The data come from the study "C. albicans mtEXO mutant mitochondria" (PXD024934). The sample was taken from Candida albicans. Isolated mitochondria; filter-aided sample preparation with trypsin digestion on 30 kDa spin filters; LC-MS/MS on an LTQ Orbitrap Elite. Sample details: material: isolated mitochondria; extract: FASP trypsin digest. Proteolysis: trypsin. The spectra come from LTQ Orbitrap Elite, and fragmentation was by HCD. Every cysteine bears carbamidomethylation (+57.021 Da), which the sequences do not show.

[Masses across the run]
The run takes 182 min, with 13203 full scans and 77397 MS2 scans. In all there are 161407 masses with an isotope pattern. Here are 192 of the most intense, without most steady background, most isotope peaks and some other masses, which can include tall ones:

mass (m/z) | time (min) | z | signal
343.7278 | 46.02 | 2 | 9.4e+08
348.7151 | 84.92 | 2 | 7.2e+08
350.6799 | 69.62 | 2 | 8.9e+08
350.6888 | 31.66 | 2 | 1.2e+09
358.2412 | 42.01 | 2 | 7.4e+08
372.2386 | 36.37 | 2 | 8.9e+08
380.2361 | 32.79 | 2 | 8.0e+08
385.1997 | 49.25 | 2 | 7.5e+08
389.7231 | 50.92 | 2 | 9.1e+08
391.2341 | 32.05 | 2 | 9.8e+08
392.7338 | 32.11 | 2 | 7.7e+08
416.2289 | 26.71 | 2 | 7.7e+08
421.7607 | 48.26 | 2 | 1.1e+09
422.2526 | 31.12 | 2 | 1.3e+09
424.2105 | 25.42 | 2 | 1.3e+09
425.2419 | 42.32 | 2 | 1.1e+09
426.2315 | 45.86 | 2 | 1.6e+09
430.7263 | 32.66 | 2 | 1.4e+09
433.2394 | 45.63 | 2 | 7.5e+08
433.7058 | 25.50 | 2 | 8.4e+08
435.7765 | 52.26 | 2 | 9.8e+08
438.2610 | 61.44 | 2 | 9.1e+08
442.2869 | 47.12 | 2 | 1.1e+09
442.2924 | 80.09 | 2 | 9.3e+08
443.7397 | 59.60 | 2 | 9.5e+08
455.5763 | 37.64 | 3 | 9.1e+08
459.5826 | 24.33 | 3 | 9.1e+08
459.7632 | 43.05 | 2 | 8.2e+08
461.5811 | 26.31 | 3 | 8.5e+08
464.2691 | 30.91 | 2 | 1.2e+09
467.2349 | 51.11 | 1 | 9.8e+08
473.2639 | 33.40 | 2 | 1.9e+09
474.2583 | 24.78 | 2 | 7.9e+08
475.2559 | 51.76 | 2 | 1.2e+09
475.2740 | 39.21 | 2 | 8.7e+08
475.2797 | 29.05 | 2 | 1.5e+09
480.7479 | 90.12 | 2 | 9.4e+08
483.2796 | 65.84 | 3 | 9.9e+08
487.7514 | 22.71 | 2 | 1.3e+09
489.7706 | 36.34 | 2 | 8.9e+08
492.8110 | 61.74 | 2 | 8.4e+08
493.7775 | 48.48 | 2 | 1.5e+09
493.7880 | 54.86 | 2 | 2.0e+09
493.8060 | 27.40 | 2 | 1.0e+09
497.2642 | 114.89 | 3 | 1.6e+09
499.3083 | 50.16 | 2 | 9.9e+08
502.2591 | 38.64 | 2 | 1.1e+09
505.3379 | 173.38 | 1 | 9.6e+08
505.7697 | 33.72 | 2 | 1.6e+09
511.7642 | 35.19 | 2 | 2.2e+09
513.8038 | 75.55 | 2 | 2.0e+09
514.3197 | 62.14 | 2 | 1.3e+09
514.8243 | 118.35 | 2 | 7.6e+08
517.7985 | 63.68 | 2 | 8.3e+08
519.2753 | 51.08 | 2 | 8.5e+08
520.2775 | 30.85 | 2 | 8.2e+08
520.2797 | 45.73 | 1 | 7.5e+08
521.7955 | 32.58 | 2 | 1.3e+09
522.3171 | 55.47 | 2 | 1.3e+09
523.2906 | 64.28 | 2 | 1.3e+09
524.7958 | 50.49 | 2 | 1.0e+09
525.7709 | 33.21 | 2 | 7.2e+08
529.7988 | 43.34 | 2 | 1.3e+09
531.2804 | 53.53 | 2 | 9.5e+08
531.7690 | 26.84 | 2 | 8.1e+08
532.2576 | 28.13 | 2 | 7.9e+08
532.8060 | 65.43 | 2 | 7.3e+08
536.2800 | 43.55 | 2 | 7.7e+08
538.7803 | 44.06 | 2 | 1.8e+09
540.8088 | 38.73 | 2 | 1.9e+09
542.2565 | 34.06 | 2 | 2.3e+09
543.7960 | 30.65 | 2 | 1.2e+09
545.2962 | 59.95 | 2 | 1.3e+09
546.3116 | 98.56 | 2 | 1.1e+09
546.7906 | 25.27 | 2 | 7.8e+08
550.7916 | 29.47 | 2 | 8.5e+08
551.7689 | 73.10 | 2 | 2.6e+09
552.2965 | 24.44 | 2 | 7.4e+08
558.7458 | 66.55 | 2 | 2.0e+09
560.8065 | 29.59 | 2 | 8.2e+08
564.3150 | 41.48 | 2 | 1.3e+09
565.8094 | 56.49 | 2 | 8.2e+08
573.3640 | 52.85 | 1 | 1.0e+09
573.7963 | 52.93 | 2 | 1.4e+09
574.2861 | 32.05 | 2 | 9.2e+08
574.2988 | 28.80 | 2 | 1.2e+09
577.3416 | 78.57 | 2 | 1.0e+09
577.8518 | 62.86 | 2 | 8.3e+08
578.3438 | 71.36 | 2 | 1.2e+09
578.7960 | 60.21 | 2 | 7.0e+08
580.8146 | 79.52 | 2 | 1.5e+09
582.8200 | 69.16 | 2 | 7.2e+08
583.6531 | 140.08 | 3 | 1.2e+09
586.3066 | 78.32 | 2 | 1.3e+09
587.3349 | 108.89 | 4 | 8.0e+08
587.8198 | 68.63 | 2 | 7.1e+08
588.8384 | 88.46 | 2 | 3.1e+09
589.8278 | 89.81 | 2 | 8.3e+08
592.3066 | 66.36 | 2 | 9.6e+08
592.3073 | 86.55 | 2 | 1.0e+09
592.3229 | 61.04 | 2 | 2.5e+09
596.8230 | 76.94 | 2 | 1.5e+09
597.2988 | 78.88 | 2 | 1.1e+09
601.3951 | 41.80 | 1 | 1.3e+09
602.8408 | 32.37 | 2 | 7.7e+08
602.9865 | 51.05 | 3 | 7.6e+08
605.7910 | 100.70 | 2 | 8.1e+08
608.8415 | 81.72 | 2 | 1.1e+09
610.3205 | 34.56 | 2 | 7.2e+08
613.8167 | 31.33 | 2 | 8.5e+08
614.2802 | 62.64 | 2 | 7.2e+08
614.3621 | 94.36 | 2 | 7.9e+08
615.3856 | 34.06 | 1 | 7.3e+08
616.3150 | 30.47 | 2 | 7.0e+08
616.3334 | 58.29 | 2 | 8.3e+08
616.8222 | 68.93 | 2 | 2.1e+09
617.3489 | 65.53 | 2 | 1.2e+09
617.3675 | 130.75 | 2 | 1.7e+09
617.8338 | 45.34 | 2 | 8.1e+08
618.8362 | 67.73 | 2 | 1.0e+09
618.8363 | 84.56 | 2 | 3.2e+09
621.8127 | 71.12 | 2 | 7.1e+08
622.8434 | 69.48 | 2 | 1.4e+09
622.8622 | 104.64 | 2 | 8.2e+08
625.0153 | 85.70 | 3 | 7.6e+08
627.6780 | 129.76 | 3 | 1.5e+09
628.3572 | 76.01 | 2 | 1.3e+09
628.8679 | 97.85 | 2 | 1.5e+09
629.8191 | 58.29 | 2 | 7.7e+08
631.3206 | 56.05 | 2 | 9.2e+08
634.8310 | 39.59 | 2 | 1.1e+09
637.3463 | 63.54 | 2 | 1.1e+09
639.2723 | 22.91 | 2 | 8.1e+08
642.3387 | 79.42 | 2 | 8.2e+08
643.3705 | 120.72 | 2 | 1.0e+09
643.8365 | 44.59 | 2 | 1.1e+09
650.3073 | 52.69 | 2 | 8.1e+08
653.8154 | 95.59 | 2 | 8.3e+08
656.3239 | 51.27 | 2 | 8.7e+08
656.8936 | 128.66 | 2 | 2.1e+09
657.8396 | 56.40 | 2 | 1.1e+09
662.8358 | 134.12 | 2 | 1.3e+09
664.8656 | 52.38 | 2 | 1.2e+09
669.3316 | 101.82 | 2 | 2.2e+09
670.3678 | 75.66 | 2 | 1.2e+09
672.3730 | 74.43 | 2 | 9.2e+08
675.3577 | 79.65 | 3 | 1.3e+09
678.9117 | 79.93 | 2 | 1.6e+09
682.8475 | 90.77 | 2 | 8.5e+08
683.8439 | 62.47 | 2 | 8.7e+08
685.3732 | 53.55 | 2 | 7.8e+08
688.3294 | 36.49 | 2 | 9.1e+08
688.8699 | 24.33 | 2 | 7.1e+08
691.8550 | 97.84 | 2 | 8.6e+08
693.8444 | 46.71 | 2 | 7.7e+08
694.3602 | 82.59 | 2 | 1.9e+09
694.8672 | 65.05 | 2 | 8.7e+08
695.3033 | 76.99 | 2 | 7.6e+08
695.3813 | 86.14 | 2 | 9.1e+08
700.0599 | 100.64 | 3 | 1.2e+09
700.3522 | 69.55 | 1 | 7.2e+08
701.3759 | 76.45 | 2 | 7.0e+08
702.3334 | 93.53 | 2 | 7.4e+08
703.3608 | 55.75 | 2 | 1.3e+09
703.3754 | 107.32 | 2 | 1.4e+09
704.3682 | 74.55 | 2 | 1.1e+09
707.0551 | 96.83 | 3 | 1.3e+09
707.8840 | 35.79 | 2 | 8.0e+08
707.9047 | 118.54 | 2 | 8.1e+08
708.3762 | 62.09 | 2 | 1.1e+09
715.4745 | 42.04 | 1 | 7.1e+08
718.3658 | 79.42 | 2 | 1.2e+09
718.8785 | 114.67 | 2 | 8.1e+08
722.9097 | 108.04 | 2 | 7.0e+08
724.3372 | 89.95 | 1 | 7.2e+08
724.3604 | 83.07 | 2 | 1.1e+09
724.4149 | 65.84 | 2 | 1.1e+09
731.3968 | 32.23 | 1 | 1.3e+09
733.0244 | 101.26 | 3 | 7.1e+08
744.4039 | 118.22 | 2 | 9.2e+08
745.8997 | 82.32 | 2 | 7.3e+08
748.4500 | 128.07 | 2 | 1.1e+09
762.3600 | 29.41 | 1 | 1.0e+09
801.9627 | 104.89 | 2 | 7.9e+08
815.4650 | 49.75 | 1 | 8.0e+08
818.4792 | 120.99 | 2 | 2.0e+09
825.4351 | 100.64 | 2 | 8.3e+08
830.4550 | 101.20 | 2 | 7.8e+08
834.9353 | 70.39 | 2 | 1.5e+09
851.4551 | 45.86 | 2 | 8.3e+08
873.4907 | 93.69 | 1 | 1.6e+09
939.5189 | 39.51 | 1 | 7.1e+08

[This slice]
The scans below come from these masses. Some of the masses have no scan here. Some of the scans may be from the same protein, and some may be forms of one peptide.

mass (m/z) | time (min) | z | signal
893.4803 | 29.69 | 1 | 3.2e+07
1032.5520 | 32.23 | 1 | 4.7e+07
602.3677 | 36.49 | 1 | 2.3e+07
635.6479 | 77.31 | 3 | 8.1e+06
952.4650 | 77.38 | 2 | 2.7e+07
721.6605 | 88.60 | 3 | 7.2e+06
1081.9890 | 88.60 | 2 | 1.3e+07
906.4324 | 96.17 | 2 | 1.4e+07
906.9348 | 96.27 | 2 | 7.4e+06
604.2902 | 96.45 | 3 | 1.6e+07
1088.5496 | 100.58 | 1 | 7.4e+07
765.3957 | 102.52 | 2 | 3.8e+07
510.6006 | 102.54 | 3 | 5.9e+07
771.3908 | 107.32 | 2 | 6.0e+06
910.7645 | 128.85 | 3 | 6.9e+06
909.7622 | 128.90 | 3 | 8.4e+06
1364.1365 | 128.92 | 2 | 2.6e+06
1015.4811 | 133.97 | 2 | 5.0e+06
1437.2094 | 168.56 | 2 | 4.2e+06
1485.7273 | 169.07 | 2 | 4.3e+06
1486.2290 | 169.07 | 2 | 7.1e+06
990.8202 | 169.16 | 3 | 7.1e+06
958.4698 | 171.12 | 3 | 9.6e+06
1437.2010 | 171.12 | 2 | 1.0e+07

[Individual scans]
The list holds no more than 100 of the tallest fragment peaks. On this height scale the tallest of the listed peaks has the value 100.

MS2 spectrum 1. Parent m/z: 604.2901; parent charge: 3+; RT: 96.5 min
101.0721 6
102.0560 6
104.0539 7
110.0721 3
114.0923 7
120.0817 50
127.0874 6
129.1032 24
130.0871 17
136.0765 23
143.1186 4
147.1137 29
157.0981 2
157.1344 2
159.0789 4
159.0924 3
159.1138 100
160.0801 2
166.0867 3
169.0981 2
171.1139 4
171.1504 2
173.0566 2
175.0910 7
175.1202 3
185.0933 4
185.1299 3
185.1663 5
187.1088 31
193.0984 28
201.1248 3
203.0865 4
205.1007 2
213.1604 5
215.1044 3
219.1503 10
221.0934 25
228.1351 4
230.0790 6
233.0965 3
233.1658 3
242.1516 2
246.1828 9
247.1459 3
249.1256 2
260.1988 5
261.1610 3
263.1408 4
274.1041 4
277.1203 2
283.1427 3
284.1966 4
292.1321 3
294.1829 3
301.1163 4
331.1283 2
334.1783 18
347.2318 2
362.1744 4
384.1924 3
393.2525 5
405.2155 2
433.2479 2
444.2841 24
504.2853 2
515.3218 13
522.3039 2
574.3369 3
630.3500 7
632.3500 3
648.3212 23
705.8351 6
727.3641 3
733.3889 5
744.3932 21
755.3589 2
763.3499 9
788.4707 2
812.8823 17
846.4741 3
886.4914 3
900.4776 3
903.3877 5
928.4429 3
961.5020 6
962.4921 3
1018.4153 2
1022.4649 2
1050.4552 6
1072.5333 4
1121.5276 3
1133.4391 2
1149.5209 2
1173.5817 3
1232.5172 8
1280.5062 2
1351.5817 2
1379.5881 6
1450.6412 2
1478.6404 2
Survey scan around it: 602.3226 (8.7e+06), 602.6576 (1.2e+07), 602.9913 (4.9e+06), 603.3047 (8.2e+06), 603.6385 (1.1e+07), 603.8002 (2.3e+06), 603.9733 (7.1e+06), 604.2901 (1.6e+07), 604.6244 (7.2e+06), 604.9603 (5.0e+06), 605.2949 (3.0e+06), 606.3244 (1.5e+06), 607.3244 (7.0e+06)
Explained peaks:
imm. E 102.06
imm. F 120.08
y1-H2O+ 129.10
y1-NH3+ 130.09
y1+ 147.11
a2+ 159.11
b2-H2O+ 169.10
b2+ 187.11
y2+ 246.18
y3+ 393.25
y4-H2O+ 504.29
y10++ 648.32
y11++ 705.84
y12++ 763.35
y13++ 812.88
Proposed peptide: SVVDDPDRFEEEFVK (99%)
Protein: Alpha-1,4 glucan phosphorylase (GPH1, A0A1D8PQQ3)

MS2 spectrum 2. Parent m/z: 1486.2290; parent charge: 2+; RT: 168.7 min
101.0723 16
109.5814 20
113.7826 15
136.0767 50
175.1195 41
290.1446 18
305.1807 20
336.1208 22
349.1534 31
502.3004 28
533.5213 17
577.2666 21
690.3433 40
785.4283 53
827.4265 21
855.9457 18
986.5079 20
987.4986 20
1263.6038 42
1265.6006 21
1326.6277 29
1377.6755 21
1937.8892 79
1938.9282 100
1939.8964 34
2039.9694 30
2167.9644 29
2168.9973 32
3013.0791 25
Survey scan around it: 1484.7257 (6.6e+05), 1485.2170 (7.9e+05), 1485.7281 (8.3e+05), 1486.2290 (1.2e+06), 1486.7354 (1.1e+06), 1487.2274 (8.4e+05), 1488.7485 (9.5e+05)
Explained peaks:
imm. Y 136.08
y1+ 175.12
y2+ 290.14
internal DGY 336.12
y4+ 502.30
b6+ 690.34
y6+ 785.43
y8+ 986.51
y10+ 1263.60
y15+ 1937.89
b18-H2O+ 2167.96
b18-NH3+ 2169.00
Proposed peptide: IIDGYQIETPDYWLNYSNPWVIDR as its M+1 isotope (90%)
Protein: Alpha-1,4 glucan phosphorylase (GPH1, A0A1D8PQQ3)

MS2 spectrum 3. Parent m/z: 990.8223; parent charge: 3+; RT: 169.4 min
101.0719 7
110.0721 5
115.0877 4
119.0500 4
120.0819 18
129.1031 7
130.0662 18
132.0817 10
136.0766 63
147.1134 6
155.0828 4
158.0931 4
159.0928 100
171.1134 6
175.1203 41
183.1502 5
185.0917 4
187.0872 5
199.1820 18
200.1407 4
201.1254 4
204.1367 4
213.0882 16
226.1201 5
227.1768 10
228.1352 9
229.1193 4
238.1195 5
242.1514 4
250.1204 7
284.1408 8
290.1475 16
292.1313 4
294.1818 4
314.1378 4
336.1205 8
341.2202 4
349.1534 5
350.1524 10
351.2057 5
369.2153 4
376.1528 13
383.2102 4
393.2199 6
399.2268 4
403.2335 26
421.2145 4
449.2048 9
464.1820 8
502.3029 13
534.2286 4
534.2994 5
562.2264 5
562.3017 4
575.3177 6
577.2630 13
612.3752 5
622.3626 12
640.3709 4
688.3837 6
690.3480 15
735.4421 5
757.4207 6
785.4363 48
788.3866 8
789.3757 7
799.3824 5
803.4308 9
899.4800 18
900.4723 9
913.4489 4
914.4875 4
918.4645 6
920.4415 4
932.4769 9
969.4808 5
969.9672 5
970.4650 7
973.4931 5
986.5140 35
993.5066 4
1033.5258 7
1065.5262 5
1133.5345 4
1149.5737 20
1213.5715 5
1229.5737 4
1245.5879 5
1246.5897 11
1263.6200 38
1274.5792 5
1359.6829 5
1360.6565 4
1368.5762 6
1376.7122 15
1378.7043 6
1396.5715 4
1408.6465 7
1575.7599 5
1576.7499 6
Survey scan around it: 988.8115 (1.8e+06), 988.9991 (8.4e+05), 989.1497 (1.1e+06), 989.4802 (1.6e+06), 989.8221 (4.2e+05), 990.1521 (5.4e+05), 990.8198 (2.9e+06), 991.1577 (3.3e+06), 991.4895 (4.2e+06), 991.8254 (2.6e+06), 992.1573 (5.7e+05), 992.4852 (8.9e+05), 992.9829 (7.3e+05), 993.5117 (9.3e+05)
Explained peaks:
imm. Q 101.07
imm. Y 136.08
y1-NH3+ 158.09
imm. W 159.09
y1+ 175.12
internal PD-CO 185.09
a2+ 199.18
internal LN-CO 200.14
internal ID-CO 201.13
internal PD 213.09
b2+ 227.18
internal LN 228.14
internal ID 229.12
internal QI 242.15
internal PW 284.14
y2+ 290.15
internal YQ 292.13
internal TPD 314.14
internal DGY 336.12
internal GYQ 349.15
internal YW 350.15
internal PDY 376.15
internal PWV 383.21
y6++ 393.22
b4+ 399.23
y3+ 403.23
internal IDGY 449.20
internal DGYQ 464.18
y4+ 502.30
y5+ 688.38
b6+ 690.35
y6+ 785.44
b7+ 803.43
y7+ 899.48
b8+ 932.48
y15++ 969.48
y8+ 986.51
b9+ 1033.53
y9+ 1149.57
y10-NH3+ 1246.59
y10+ 1263.62
y11-NH3+ 1359.68
y11+ 1376.71
b13-H2O+ 1576.75
Proposed peptide: IIDGYQIETPDYWLNYSNPWVIDR (99%)
Protein: Alpha-1,4 glucan phosphorylase (GPH1, A0A1D8PQQ3)

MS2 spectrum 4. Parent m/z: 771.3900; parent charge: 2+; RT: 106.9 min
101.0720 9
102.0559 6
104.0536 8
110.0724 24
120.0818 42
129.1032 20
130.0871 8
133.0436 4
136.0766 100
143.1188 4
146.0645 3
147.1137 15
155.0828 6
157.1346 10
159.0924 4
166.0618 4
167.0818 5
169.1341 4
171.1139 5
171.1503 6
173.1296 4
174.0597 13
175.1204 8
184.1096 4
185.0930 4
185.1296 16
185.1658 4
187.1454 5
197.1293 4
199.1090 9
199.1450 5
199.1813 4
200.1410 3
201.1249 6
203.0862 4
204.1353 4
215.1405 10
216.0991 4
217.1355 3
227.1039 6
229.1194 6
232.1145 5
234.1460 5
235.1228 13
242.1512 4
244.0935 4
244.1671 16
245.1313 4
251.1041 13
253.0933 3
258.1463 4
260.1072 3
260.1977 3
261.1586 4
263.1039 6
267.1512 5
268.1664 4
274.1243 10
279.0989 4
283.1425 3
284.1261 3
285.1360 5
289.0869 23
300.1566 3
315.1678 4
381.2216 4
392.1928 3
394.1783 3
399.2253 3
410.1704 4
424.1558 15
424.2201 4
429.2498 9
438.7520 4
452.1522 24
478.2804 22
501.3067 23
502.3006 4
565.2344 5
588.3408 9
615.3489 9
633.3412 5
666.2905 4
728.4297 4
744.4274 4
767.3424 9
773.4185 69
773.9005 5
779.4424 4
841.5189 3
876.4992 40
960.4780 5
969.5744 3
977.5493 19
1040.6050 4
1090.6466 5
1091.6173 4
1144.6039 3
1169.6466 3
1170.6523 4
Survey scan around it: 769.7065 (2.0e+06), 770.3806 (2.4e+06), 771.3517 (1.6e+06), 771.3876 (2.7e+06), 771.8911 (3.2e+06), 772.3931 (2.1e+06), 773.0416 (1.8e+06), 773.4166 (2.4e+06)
Explained peaks:
imm. M 104.05
imm. H 110.07
y1-H2O+ 129.10
y1-NH3+ 130.09
imm. Y 136.08
a1+ 146.06
y1+ 147.11
b1+ 174.06
y2+ 244.17
b2+ 289.09
y3+ 381.22
internal LTPS 399.23
a3+ 424.16
y8++ 438.75
b3+ 452.15
y4+ 478.28
b4+ 565.23
internal PSTLPH 633.34
b5+ 666.29
y7+ 779.44
y8+ 876.50
y9+ 977.55
Proposed peptide: [+42.0106]-MDYLTPSTLPHPK (99%)
Protein: Alpha-1,4 glucan phosphorylase (GPH1, A0A1D8PQQ3)

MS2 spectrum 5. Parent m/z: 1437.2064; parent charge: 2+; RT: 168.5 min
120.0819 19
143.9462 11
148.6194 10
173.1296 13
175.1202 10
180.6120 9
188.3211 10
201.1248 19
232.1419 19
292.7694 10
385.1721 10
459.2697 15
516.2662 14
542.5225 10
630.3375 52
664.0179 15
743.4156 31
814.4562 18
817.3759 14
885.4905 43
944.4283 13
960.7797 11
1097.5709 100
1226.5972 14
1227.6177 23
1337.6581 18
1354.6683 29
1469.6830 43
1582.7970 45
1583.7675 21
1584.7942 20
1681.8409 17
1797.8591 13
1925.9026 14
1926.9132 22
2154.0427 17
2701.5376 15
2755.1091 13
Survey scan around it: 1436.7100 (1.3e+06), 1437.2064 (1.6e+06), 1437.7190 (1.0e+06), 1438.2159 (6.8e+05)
Explained peaks:
imm. F 120.08
a2+ 173.13
y1+ 175.12
b2+ 201.12
y2+ 232.14
b4-H2O+ 385.17
y5+ 459.27
b5+ 516.27
y7+ 630.34
y8+ 743.42
y9+ 814.46
b8-NH3+ 817.38
y10+ 885.49
y12+ 1097.57
y13+ 1226.60
y14-NH3+ 1337.66
y14+ 1354.67
y15+ 1469.68
y16+ 1582.80
y17+ 1681.84
y19+ 1925.90
y19+ isotope 1926.91
Proposed peptide: SLSDLGFNLEDVLDQEPDAALGNGGLGR as its M+1 isotope (60%); alternatively SLSDLGFN[+0.9840]LEDVLDQEPDAALGNGGLGR (40%)
Protein: Alpha-1,4 glucan phosphorylase (GPH1, A0A1D8PQQ3)

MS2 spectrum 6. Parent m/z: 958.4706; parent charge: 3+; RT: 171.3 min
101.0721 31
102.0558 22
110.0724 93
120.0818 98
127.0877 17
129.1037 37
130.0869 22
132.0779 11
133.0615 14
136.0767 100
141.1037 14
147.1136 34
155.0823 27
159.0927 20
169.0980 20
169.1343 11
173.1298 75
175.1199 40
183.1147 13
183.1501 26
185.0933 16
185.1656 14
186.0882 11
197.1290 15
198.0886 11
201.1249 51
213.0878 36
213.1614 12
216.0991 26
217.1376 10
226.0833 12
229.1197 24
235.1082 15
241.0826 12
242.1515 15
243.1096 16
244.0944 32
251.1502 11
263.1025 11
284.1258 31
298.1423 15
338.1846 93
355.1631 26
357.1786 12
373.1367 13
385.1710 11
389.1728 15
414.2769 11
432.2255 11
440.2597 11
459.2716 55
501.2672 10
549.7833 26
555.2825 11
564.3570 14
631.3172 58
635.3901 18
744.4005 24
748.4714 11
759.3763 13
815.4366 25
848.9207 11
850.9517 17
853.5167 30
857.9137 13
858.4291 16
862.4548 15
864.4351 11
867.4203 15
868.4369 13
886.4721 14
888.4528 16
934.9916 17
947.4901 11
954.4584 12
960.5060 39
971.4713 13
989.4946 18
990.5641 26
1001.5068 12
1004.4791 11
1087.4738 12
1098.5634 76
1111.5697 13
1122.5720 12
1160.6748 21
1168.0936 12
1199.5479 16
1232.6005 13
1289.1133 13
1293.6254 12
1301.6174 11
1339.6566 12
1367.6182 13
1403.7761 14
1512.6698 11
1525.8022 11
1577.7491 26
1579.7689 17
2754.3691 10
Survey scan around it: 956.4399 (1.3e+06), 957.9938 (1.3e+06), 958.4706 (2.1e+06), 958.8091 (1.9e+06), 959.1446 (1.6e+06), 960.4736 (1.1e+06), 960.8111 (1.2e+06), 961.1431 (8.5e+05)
Explained peaks:
imm. Q 101.07
imm. E 102.06
imm. F 120.08
a2+ 173.13
y1+ 175.12
b2-H2O+ 183.11
b2+ 201.12
internal ALG 242.15
internal PDA 284.13
internal QEP 355.16
internal NLE 357.18
internal DQE 373.14
b4-H2O+ 385.17
internal LGFN 432.23
y5+ 459.27
y12++ 549.78
b6-H2O+ 555.28
y7+ 631.32
y8+ 744.40
y9+ 815.44
y10+ 886.47
b9+ 947.49
y11+ 1001.51
y12+ 1098.56
y25++ 1293.63
Proposed peptide: SLSDLGFNLEDVLDQEPDAALGN[+0.9840]GGLGR (90%)
Protein: Alpha-1,4 glucan phosphorylase (GPH1, A0A1D8PQQ3)

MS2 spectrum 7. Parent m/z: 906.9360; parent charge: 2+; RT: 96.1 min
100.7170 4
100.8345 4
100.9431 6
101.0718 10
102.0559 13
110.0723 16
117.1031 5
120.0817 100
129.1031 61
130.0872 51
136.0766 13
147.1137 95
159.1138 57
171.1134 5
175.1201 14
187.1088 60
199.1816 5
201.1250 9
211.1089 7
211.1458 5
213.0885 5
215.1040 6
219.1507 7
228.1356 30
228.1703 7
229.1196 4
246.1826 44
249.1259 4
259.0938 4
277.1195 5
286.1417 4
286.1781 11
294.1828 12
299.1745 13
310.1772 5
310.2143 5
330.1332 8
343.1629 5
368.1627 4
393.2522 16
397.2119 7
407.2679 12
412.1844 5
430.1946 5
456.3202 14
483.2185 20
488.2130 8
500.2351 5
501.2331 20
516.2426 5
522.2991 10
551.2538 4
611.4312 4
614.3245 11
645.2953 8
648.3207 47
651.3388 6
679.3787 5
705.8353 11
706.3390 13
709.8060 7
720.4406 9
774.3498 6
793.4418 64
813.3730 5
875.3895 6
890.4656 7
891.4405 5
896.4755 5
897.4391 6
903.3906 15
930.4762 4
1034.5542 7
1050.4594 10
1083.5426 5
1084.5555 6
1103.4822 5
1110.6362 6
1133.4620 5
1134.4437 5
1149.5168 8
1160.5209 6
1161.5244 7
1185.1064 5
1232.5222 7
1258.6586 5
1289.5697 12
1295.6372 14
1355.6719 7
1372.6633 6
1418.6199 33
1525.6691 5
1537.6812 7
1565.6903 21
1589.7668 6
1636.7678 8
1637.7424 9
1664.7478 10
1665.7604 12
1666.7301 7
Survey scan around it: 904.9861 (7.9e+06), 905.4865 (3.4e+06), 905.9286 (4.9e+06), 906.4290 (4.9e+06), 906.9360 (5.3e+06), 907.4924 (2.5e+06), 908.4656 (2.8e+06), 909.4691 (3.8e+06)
Explained peaks:
imm. E 102.06
imm. F 120.08
y1-H2O+ 129.10
y1-NH3+ 130.09
y1+ 147.11
a2+ 159.11
b2+ 187.11
internal DP 213.09
internal VD 215.10
y2-H2O+ 228.17
y2+ 246.18
internal FE-CO 249.13
internal EE 259.09
internal FE 277.12
b3+ 286.18
internal VDD 330.13
y3+ 393.25
b9++ 516.24
y4+ 522.30
b11++ 645.30
y10++ 648.32
y5+ 651.34
y11++ 705.84
y11++ isotope 706.34
b12++ 709.81
b13-H2O++ 774.35
y8+ 1083.54
y8+ isotope 1084.56
b10+ 1160.52
b10+ isotope 1161.52
b11+ 1289.57
y10+ 1295.64
b12+ 1418.62
y12+ 1525.67
a13+ 1537.68
b13+ 1565.69
a14+ 1636.77
b14+ 1664.75
b14+ isotope 1665.76
Proposed peptide: SVVDDPDRFEEEFVK as its M+2 isotope (99%)
Protein: Alpha-1,4 glucan phosphorylase (GPH1, A0A1D8PQQ3)

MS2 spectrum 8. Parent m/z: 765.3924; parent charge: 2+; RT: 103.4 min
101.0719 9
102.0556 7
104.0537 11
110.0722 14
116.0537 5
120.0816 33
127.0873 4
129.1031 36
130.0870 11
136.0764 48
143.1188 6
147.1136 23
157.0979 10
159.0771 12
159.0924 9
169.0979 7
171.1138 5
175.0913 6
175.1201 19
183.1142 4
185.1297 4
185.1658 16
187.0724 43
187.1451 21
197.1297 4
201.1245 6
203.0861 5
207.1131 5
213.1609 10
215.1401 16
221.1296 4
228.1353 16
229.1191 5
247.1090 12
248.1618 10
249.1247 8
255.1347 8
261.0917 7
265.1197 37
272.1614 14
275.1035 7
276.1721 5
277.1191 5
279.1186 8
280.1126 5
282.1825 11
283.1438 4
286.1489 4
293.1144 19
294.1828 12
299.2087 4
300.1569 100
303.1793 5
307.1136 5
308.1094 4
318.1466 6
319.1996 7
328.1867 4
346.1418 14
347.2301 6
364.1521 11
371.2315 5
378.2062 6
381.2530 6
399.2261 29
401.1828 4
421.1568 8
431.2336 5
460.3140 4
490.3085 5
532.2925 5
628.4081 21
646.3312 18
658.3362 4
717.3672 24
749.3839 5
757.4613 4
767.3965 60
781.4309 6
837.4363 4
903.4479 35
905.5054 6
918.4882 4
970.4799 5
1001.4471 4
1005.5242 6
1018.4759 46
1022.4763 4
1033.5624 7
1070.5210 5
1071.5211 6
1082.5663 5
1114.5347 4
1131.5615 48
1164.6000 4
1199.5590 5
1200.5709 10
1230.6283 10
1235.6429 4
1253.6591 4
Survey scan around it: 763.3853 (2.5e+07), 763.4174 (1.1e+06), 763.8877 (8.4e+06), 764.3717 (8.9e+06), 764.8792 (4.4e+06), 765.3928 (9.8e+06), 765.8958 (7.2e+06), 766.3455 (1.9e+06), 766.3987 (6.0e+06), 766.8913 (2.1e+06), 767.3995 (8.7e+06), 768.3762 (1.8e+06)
Explained peaks:
imm. Q 101.07
a2+ 159.08
imm. W 159.09
y1+ 175.12
b2+ 187.07
a3+ 272.16
y2-NH3+ 286.15
b3+ 300.16
y2+ 303.18
internal VID 328.19
a4+ 371.23
b4+ 399.23
y3+ 431.23
y4+ 532.29
y5+ 646.33
y6+ 717.37
y7+ 903.45
y8-NH3+ 1001.45
y8+ 1018.48
y9-NH3+ 1114.53
y9+ 1131.56
y10+ 1230.63
Proposed peptide: DALVIDWANTQQR (99%)
Protein: Alpha-1,4 glucan phosphorylase (GPH1, A0A1D8PQQ3)

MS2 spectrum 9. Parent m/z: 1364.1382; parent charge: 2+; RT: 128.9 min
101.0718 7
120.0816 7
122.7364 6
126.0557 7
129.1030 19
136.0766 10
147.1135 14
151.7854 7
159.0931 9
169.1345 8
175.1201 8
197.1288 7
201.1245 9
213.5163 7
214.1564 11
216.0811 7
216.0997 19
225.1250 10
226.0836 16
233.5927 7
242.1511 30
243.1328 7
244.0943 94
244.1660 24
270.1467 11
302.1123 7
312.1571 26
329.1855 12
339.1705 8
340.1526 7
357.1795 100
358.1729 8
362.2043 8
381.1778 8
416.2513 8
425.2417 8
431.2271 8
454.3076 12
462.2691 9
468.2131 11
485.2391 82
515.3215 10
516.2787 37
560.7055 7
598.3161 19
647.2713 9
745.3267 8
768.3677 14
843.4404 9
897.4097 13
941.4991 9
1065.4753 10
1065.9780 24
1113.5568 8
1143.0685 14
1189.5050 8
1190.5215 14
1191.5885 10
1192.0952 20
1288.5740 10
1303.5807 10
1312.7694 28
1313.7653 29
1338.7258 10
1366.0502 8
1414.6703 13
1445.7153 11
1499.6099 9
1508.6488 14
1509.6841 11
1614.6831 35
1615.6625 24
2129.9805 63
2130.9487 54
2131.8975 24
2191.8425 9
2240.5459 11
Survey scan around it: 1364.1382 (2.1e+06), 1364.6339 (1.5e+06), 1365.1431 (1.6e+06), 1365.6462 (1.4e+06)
Explained peaks:
imm. Q 101.07
imm. F 120.08
y1-H2O+ 129.10
imm. Y 136.08
y1+ 147.11
internal PV-CO 169.13
internal PV 197.13
internal IQ-CO 214.16
a2+ 216.10
internal EI-H2O 225.13
b2-H2O+ 226.08
internal IQ 242.15
internal EI 243.13
b2+ 244.09
internal PVD 312.16
a3+ 329.19
b3-H2O+ 339.17
b3-NH3+ 340.15
b3+ 357.18
internal IPVD 425.24
b4-NH3+ 468.21
b4+ 485.24
y5+ 516.28
b5+ 598.32
y7+ 768.37
y8+ 897.41
y18++ 1065.48
y18++ isotope 1065.98
y10+ 1189.51
y11+ 1288.57
y13+ 1508.65
y18+ 2129.98
Proposed peptide: NEIQIPVDFYGYVYEEHDPNTGK (99%)
Protein: Alpha-1,4 glucan phosphorylase (GPH1, A0A1D8PQQ3)

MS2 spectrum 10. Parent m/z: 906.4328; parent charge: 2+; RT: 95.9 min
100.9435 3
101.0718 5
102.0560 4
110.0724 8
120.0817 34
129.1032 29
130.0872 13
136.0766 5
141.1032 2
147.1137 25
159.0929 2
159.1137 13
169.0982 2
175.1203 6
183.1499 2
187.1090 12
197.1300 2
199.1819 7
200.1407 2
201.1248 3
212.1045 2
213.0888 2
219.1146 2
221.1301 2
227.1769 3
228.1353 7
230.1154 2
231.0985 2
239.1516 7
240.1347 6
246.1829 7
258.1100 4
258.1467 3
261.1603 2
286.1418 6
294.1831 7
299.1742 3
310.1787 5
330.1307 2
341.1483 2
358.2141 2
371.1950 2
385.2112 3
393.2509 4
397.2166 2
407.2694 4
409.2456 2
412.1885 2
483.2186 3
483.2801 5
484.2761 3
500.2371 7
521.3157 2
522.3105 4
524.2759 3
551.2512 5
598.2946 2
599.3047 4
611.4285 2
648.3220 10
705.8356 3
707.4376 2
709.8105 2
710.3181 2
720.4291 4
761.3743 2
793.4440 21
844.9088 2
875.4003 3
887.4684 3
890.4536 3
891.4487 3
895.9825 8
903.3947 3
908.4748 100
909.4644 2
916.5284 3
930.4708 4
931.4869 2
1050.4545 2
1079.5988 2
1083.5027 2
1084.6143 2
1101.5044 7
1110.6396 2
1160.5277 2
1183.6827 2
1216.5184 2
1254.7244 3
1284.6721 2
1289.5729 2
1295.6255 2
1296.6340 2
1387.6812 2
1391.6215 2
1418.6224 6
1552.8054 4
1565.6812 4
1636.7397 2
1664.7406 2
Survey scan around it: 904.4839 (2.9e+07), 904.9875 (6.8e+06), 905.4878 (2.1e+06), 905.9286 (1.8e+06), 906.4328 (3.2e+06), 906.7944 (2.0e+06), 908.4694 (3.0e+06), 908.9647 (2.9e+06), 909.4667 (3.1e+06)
Explained peaks:
imm. E 102.06
imm. F 120.08
y1-H2O+ 129.10
y1-NH3+ 130.09
y1+ 147.11
a2+ 159.11
b2-H2O+ 169.10
b2+ 187.11
y2+ 246.18
internal VDD 330.13
y3+ 393.25
y10++ 648.32
y11++ 705.84
b12++ 709.81
b12++ isotope 710.32
b10+ 1160.53
b11+ 1289.57
y10+ 1295.63
y10+ isotope 1296.63
b12+ 1418.62
b13+ 1565.68
b14+ 1664.74
Proposed peptide: SVVDDPDRFEEEFVK as its M+1 isotope (99%)
Protein: Alpha-1,4 glucan phosphorylase (GPH1, A0A1D8PQQ3)

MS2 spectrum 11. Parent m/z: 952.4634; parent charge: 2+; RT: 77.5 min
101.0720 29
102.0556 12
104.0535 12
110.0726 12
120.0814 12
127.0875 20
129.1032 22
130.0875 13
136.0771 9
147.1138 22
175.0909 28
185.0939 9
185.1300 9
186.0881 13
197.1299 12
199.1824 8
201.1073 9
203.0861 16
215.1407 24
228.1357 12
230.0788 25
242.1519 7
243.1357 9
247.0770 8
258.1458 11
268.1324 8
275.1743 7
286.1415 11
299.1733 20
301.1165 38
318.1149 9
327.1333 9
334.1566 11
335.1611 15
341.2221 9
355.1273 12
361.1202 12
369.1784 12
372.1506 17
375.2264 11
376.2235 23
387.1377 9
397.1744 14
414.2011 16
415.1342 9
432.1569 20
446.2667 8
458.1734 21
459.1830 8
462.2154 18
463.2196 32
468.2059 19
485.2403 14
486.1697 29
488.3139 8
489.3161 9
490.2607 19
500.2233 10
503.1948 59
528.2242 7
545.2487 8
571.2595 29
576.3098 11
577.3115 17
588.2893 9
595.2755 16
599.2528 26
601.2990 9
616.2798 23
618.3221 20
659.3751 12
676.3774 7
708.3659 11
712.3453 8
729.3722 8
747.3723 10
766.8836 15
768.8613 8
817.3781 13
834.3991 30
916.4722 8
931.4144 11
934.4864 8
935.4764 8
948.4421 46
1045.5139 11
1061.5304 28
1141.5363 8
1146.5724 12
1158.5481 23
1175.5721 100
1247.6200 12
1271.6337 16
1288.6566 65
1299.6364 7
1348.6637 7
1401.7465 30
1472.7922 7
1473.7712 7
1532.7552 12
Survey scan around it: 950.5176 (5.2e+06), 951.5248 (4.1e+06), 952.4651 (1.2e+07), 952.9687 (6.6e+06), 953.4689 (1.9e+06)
Explained peaks:
imm. Q 101.07
imm. E 102.06
imm. M 104.05
y1-H2O+ 129.10
y1-NH3+ 130.09
y1+ 147.11
a2+ 175.09
internal AL 185.13
internal NA 186.09
b2+ 203.09
internal IN 228.14
internal DN 230.08
internal MD 247.08
y2-NH3+ 258.15
y2+ 275.17
internal NAL 299.17
internal DNA 301.12
b3+ 318.11
internal LIN 341.22
internal MDN 361.12
internal EQN 372.15
y3+ 376.22
internal DNAL 414.20
b4-NH3+ 415.13
b4+ 432.16
internal NSEQ 459.18
b5-NH3+ 486.17
y4+ 490.26
b5+ 503.19
y10++ 588.29
b6-NH3+ 599.25
y5-NH3+ 601.30
b6+ 616.28
y5+ 618.32
b7-NH3+ 712.35
b7+ 729.37
y6+ 747.37
y7-NH3+ 817.38
y7+ 834.40
y8-NH3+ 931.41
y8+ 948.44
y9+ 1061.53
y10-NH3+ 1158.55
y10+ 1175.57
y11-NH3+ 1271.63
y11+ 1288.66
y12+ 1401.75
y13+ 1472.79
Proposed peptide: AMDNALINLNSEQNTQK (99%)
Protein: Alpha-1,4 glucan phosphorylase (GPH1, A0A1D8PQQ3)
Probable second peptide in the scan: EIEPSTTTEDAAAAAAEVK, 2+, precursor 952.46. Ions: b2+ 243.14, y3+ 375.23, y4+ 446.27, y7+ 659.38, y12+ 1146.57, y13+ 1247.62, y14+ 1348.66, y16+ 1532.76

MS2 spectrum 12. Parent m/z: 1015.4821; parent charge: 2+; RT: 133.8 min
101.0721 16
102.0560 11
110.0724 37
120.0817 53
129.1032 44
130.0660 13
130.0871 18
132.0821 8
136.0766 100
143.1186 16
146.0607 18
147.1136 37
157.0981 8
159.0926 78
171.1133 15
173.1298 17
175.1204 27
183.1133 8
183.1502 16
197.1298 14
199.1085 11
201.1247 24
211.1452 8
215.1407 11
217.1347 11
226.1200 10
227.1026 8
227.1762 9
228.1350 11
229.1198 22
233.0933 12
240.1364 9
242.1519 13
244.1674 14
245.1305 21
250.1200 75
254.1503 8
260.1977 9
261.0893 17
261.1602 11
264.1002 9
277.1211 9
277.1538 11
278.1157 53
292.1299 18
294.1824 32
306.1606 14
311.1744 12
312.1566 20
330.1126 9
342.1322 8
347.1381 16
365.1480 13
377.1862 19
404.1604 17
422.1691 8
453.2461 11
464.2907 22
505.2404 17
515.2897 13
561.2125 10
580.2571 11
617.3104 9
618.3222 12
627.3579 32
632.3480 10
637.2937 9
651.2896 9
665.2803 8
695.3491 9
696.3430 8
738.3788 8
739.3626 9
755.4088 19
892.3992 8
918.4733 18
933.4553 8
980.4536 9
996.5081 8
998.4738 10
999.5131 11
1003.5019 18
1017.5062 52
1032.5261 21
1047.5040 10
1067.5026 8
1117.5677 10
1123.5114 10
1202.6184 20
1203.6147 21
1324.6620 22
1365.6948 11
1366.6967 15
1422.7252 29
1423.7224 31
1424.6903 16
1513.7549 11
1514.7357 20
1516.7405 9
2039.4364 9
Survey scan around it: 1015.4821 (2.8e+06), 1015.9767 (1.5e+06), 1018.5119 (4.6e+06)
Explained peaks:
imm. Q 101.07
imm. F 120.08
y1-H2O+ 129.10
y1-NH3+ 130.09
imm. Y 136.08
internal GL-CO 143.12
y1+ 147.11
imm. W 159.09
internal GL 171.11
internal LN 228.14
a2+ 250.12
b2-NH3+ 261.09
internal IF 261.16
y2-NH3+ 277.15
b2+ 278.12
internal YQ 292.13
y2+ 294.18
b3-H2O+ 347.14
b3+ 365.15
b4-H2O+ 404.16
b4+ 422.17
y4+ 464.29
y5+ 627.36
b6+ 665.28
y6-NH3+ 738.38
y6+ 755.41
y7+ 918.47
y8+ 1032.53
y10+ 1202.62
y10+ isotope 1203.61
y11+ 1365.69
y11+ isotope 1366.70
y12+ 1422.73
y12+ isotope 1423.72
Proposed peptide: NYSGWGYGLNYQYGIFK (99%)
Protein: Alpha-1,4 glucan phosphorylase (GPH1, A0A1D8PQQ3)

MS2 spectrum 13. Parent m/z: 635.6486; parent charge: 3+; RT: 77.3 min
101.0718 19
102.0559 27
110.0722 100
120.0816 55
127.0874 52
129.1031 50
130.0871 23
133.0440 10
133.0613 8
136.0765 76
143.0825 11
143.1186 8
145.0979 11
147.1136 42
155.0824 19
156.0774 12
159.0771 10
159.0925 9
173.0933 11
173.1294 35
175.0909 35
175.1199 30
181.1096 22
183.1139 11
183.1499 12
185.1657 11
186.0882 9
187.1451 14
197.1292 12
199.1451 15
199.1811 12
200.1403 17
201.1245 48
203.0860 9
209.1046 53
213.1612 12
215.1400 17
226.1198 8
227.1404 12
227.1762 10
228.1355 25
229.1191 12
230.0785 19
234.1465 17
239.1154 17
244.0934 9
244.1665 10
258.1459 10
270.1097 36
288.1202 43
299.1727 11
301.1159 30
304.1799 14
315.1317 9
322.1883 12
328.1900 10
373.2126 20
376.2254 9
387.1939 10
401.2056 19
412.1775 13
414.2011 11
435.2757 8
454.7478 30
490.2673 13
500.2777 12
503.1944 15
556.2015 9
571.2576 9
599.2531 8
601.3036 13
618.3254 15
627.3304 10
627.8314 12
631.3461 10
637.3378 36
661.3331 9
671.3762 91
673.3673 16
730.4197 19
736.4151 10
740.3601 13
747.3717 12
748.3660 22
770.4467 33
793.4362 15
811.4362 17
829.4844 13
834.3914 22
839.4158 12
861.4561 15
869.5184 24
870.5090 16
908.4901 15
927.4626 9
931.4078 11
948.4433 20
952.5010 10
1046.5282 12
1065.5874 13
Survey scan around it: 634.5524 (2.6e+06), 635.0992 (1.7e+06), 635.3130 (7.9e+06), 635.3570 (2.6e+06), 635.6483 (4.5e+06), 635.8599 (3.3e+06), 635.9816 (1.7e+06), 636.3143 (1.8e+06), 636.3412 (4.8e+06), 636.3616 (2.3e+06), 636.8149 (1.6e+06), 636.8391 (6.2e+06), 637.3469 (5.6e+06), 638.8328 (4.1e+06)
Explained peaks:
imm. Q 101.07
imm. E 102.06
y1-H2O+ 129.10
y1-NH3+ 130.09
y1+ 147.11
a2+ 175.09
b2+ 203.09
y2-NH3+ 258.15
y3+ 376.23
y4+ 490.27
b5+ 503.19
b6-NH3+ 599.25
y5-NH3+ 601.30
y5+ 618.33
y6+ 747.37
y7+ 834.39
y8-NH3+ 931.41
y8+ 948.44
Proposed peptide: AMDNALINLNSEQNTQK as its M+1 isotope (90%)
Protein: Alpha-1,4 glucan phosphorylase (GPH1, A0A1D8PQQ3)

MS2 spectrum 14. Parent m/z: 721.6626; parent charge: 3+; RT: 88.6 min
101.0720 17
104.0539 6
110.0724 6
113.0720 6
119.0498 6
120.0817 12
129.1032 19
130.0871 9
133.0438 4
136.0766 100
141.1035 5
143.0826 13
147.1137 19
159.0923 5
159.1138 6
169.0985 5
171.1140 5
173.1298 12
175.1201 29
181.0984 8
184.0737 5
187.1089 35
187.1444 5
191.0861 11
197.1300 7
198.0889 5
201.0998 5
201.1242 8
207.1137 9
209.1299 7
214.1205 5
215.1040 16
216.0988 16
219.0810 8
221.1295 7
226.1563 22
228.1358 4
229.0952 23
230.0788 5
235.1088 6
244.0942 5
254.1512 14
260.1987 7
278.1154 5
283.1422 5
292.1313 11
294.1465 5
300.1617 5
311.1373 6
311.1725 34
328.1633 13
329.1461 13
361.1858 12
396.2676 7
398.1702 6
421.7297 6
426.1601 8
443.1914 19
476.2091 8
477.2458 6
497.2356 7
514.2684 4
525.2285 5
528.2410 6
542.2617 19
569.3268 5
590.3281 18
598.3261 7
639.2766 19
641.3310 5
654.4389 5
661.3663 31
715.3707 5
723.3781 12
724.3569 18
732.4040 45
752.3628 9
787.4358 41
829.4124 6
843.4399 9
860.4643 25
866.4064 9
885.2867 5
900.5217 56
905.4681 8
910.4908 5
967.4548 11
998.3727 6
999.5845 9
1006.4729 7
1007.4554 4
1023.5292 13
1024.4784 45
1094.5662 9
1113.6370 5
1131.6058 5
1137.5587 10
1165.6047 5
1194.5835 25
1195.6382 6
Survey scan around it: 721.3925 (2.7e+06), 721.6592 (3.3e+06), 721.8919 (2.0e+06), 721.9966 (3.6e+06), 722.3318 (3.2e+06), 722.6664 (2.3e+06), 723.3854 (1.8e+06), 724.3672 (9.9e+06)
Explained peaks:
imm. Q 101.07
imm. M 104.05
imm. C(cam) 133.04
imm. Y 136.08
y1+ 175.12
a2+ 191.09
b2+ 219.08
y8-H2O++ 421.73
y5+ 590.33
y6+ 661.37
y7-NH3+ 715.37
y7+ 732.40
y8-NH3+ 843.44
y8+ 860.46
b7+ 885.29
b8+ 998.37
y9+ 1023.53
y10+ 1094.57
y11+ 1165.60
Proposed peptide: SMYNCDNLAAYQAASNTIR (99%)
Protein: Alpha-1,4 glucan phosphorylase (GPH1, A0A1D8PQQ3)
Probable second peptide in the scan: DVNNVIGNDQLLK, 2+, precursor 721.39. Ions: y1+ 147.11, b2+ 215.10, y2+ 260.20, b3+ 329.15, b4+ 443.19, b5+ 542.26, y7+ 787.44, y8+ 900.52, y9+ 999.58, y10+ 1113.64

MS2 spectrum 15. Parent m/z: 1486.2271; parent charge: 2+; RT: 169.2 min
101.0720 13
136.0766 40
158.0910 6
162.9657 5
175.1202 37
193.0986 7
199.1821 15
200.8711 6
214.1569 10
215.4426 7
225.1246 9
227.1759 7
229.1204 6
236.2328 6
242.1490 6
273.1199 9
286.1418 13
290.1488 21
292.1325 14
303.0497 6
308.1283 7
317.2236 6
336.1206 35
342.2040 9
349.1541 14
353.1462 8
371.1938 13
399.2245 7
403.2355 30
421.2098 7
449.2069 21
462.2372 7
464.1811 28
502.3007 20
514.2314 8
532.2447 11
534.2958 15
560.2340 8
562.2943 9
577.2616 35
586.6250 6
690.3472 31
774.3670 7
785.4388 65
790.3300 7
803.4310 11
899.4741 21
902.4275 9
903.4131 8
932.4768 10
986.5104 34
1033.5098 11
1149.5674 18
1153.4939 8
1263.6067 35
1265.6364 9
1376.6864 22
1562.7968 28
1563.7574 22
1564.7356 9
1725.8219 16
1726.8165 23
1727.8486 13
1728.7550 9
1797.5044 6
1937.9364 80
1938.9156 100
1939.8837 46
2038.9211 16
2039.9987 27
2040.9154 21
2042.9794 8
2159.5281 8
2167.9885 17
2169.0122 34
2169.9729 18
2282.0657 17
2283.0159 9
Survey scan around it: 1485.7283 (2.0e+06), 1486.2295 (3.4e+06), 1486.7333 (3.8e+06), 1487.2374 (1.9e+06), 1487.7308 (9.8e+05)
Explained peaks:
imm. Q 101.07
imm. Y 136.08
y1-NH3+ 158.09
y1+ 175.12
a2+ 199.18
internal QI-CO 214.16
b2+ 227.18
internal ID 229.12
internal QI 242.15
y2-NH3+ 273.12
internal IDG 286.14
y2+ 290.15
internal YQ 292.13
internal DGY 336.12
b3+ 342.20
internal GYQ 349.15
internal QIE 371.19
b4+ 399.22
y3+ 403.24
internal IDGY 449.21
internal GYQI 462.24
internal DGYQ 464.18
y4+ 502.30
a5+ 534.30
b5+ 562.29
b6+ 690.35
y6+ 785.44
b7+ 803.43
y7+ 899.47
b8+ 932.48
y8+ 986.51
b9+ 1033.51
y9+ 1149.57
y10+ 1263.61
y11+ 1376.69
y12+ 1562.80
y13+ 1725.82
y13+ isotope 1726.82
y15+ 1937.94
y17+ 2167.99
b18-NH3+ 2169.01
b19+ 2283.02
Proposed peptide: IIDGYQIETPDYWLNYSNPWVIDR as its M+1 isotope (99%)
Protein: Alpha-1,4 glucan phosphorylase (GPH1, A0A1D8PQQ3)

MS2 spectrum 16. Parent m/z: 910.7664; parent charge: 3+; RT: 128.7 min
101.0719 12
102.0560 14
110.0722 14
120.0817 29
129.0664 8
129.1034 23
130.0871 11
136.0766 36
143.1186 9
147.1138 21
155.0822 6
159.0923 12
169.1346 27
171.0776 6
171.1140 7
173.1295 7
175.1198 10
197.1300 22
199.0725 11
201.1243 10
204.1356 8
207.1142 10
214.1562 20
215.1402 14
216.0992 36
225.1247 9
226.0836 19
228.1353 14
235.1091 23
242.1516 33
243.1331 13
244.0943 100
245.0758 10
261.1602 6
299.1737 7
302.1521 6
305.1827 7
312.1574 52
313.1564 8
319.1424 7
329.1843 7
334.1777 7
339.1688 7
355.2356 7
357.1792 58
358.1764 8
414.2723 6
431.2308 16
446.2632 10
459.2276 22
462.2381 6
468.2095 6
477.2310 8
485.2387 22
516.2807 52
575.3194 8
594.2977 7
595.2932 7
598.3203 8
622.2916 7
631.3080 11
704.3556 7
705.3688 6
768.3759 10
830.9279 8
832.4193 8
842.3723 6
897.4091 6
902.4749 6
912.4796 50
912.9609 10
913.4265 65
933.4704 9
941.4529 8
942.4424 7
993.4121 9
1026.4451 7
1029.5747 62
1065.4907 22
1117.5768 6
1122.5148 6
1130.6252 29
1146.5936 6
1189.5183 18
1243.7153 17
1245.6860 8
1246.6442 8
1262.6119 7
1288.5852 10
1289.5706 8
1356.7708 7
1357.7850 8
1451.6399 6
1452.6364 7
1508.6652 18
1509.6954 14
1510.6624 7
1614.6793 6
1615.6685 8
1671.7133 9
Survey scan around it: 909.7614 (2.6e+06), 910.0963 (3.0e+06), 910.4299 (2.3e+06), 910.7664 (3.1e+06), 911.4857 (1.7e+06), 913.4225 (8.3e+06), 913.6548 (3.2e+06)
Explained peaks:
imm. Q 101.07
imm. E 102.06
imm. H 110.07
imm. F 120.08
y1-H2O+ 129.10
y1-NH3+ 130.09
imm. Y 136.08
y1+ 147.11
y2+ 204.14
a2+ 216.10
b2-H2O+ 226.08
b2+ 244.09
y3+ 305.18
internal PVD 312.16
a3+ 329.18
b3-H2O+ 339.17
internal IQI 355.24
b3+ 357.18
internal PVDF 459.23
b4-NH3+ 468.21
b4+ 485.24
y5+ 516.28
b5+ 598.32
internal PVDFY 622.29
y6+ 631.31
y7+ 768.38
y8+ 897.41
y9+ 1026.45
y18++ 1065.49
y10+ 1189.52
y11+ 1288.59
y12+ 1451.64
y12+ isotope 1452.64
y13+ 1508.67
Proposed peptide: NEIQIPVDFYGYVYEEHDPNTGK as its M+3 isotope (99%)
Protein: Alpha-1,4 glucan phosphorylase (GPH1, A0A1D8PQQ3)

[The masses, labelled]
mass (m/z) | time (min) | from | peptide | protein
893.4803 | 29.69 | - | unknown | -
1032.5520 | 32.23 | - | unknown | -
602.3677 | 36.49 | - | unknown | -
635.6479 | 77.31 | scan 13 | AMDNALINLNSEQNTQK as its M+1 isotope | GPH1
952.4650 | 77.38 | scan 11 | AMDNALINLNSEQNTQK | GPH1
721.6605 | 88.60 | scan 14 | SMYNCDNLAAYQAASNTIR | GPH1
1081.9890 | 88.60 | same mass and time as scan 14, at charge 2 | SMYNCDNLAAYQAASNTIR | GPH1
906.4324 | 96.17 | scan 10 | SVVDDPDRFEEEFVK as its M+1 isotope | GPH1
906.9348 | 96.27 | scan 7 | SVVDDPDRFEEEFVK as its M+2 isotope | GPH1
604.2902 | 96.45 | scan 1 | SVVDDPDRFEEEFVK | GPH1
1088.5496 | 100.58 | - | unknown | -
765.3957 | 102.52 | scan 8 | DALVIDWANTQQR | GPH1
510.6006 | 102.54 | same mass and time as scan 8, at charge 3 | DALVIDWANTQQR | GPH1
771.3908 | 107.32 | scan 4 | [+42.0106]-MDYLTPSTLPHPK | GPH1
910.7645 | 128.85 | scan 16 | NEIQIPVDFYGYVYEEHDPNTGK as its M+3 isotope | GPH1
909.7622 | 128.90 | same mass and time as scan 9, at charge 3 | NEIQIPVDFYGYVYEEHDPNTGK | GPH1
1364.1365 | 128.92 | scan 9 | NEIQIPVDFYGYVYEEHDPNTGK | GPH1
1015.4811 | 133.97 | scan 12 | NYSGWGYGLNYQYGIFK | GPH1
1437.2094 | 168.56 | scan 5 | SLSDLGFNLEDVLDQEPDAALGNGGLGR as its M+1 isotope (uncertain) | GPH1
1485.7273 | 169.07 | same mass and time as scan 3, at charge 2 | IIDGYQIETPDYWLNYSNPWVIDR | GPH1
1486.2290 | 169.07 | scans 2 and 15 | IIDGYQIETPDYWLNYSNPWVIDR as its M+1 isotope | GPH1
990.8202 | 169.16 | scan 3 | IIDGYQIETPDYWLNYSNPWVIDR | GPH1
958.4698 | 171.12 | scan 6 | SLSDLGFNLEDVLDQEPDAALGN[+0.9840]GGLGR | GPH1
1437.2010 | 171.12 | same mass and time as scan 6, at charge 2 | SLSDLGFNLEDVLDQEPDAALGN[+0.9840]GGLGR | GPH1

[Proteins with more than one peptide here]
- Scans 1, 2, 3, 4, 5, 6, 7, 8, 9, 10, 11, 12, 13, 14, 15 and 16: 9 peptides of Alpha-1,4 glucan phosphorylase (GPH1, A0A1D8PQQ3). These scans cover residues 3-15, 68-82, 91-122, 143-187, 200-216 and 219-265 of its 900 residues.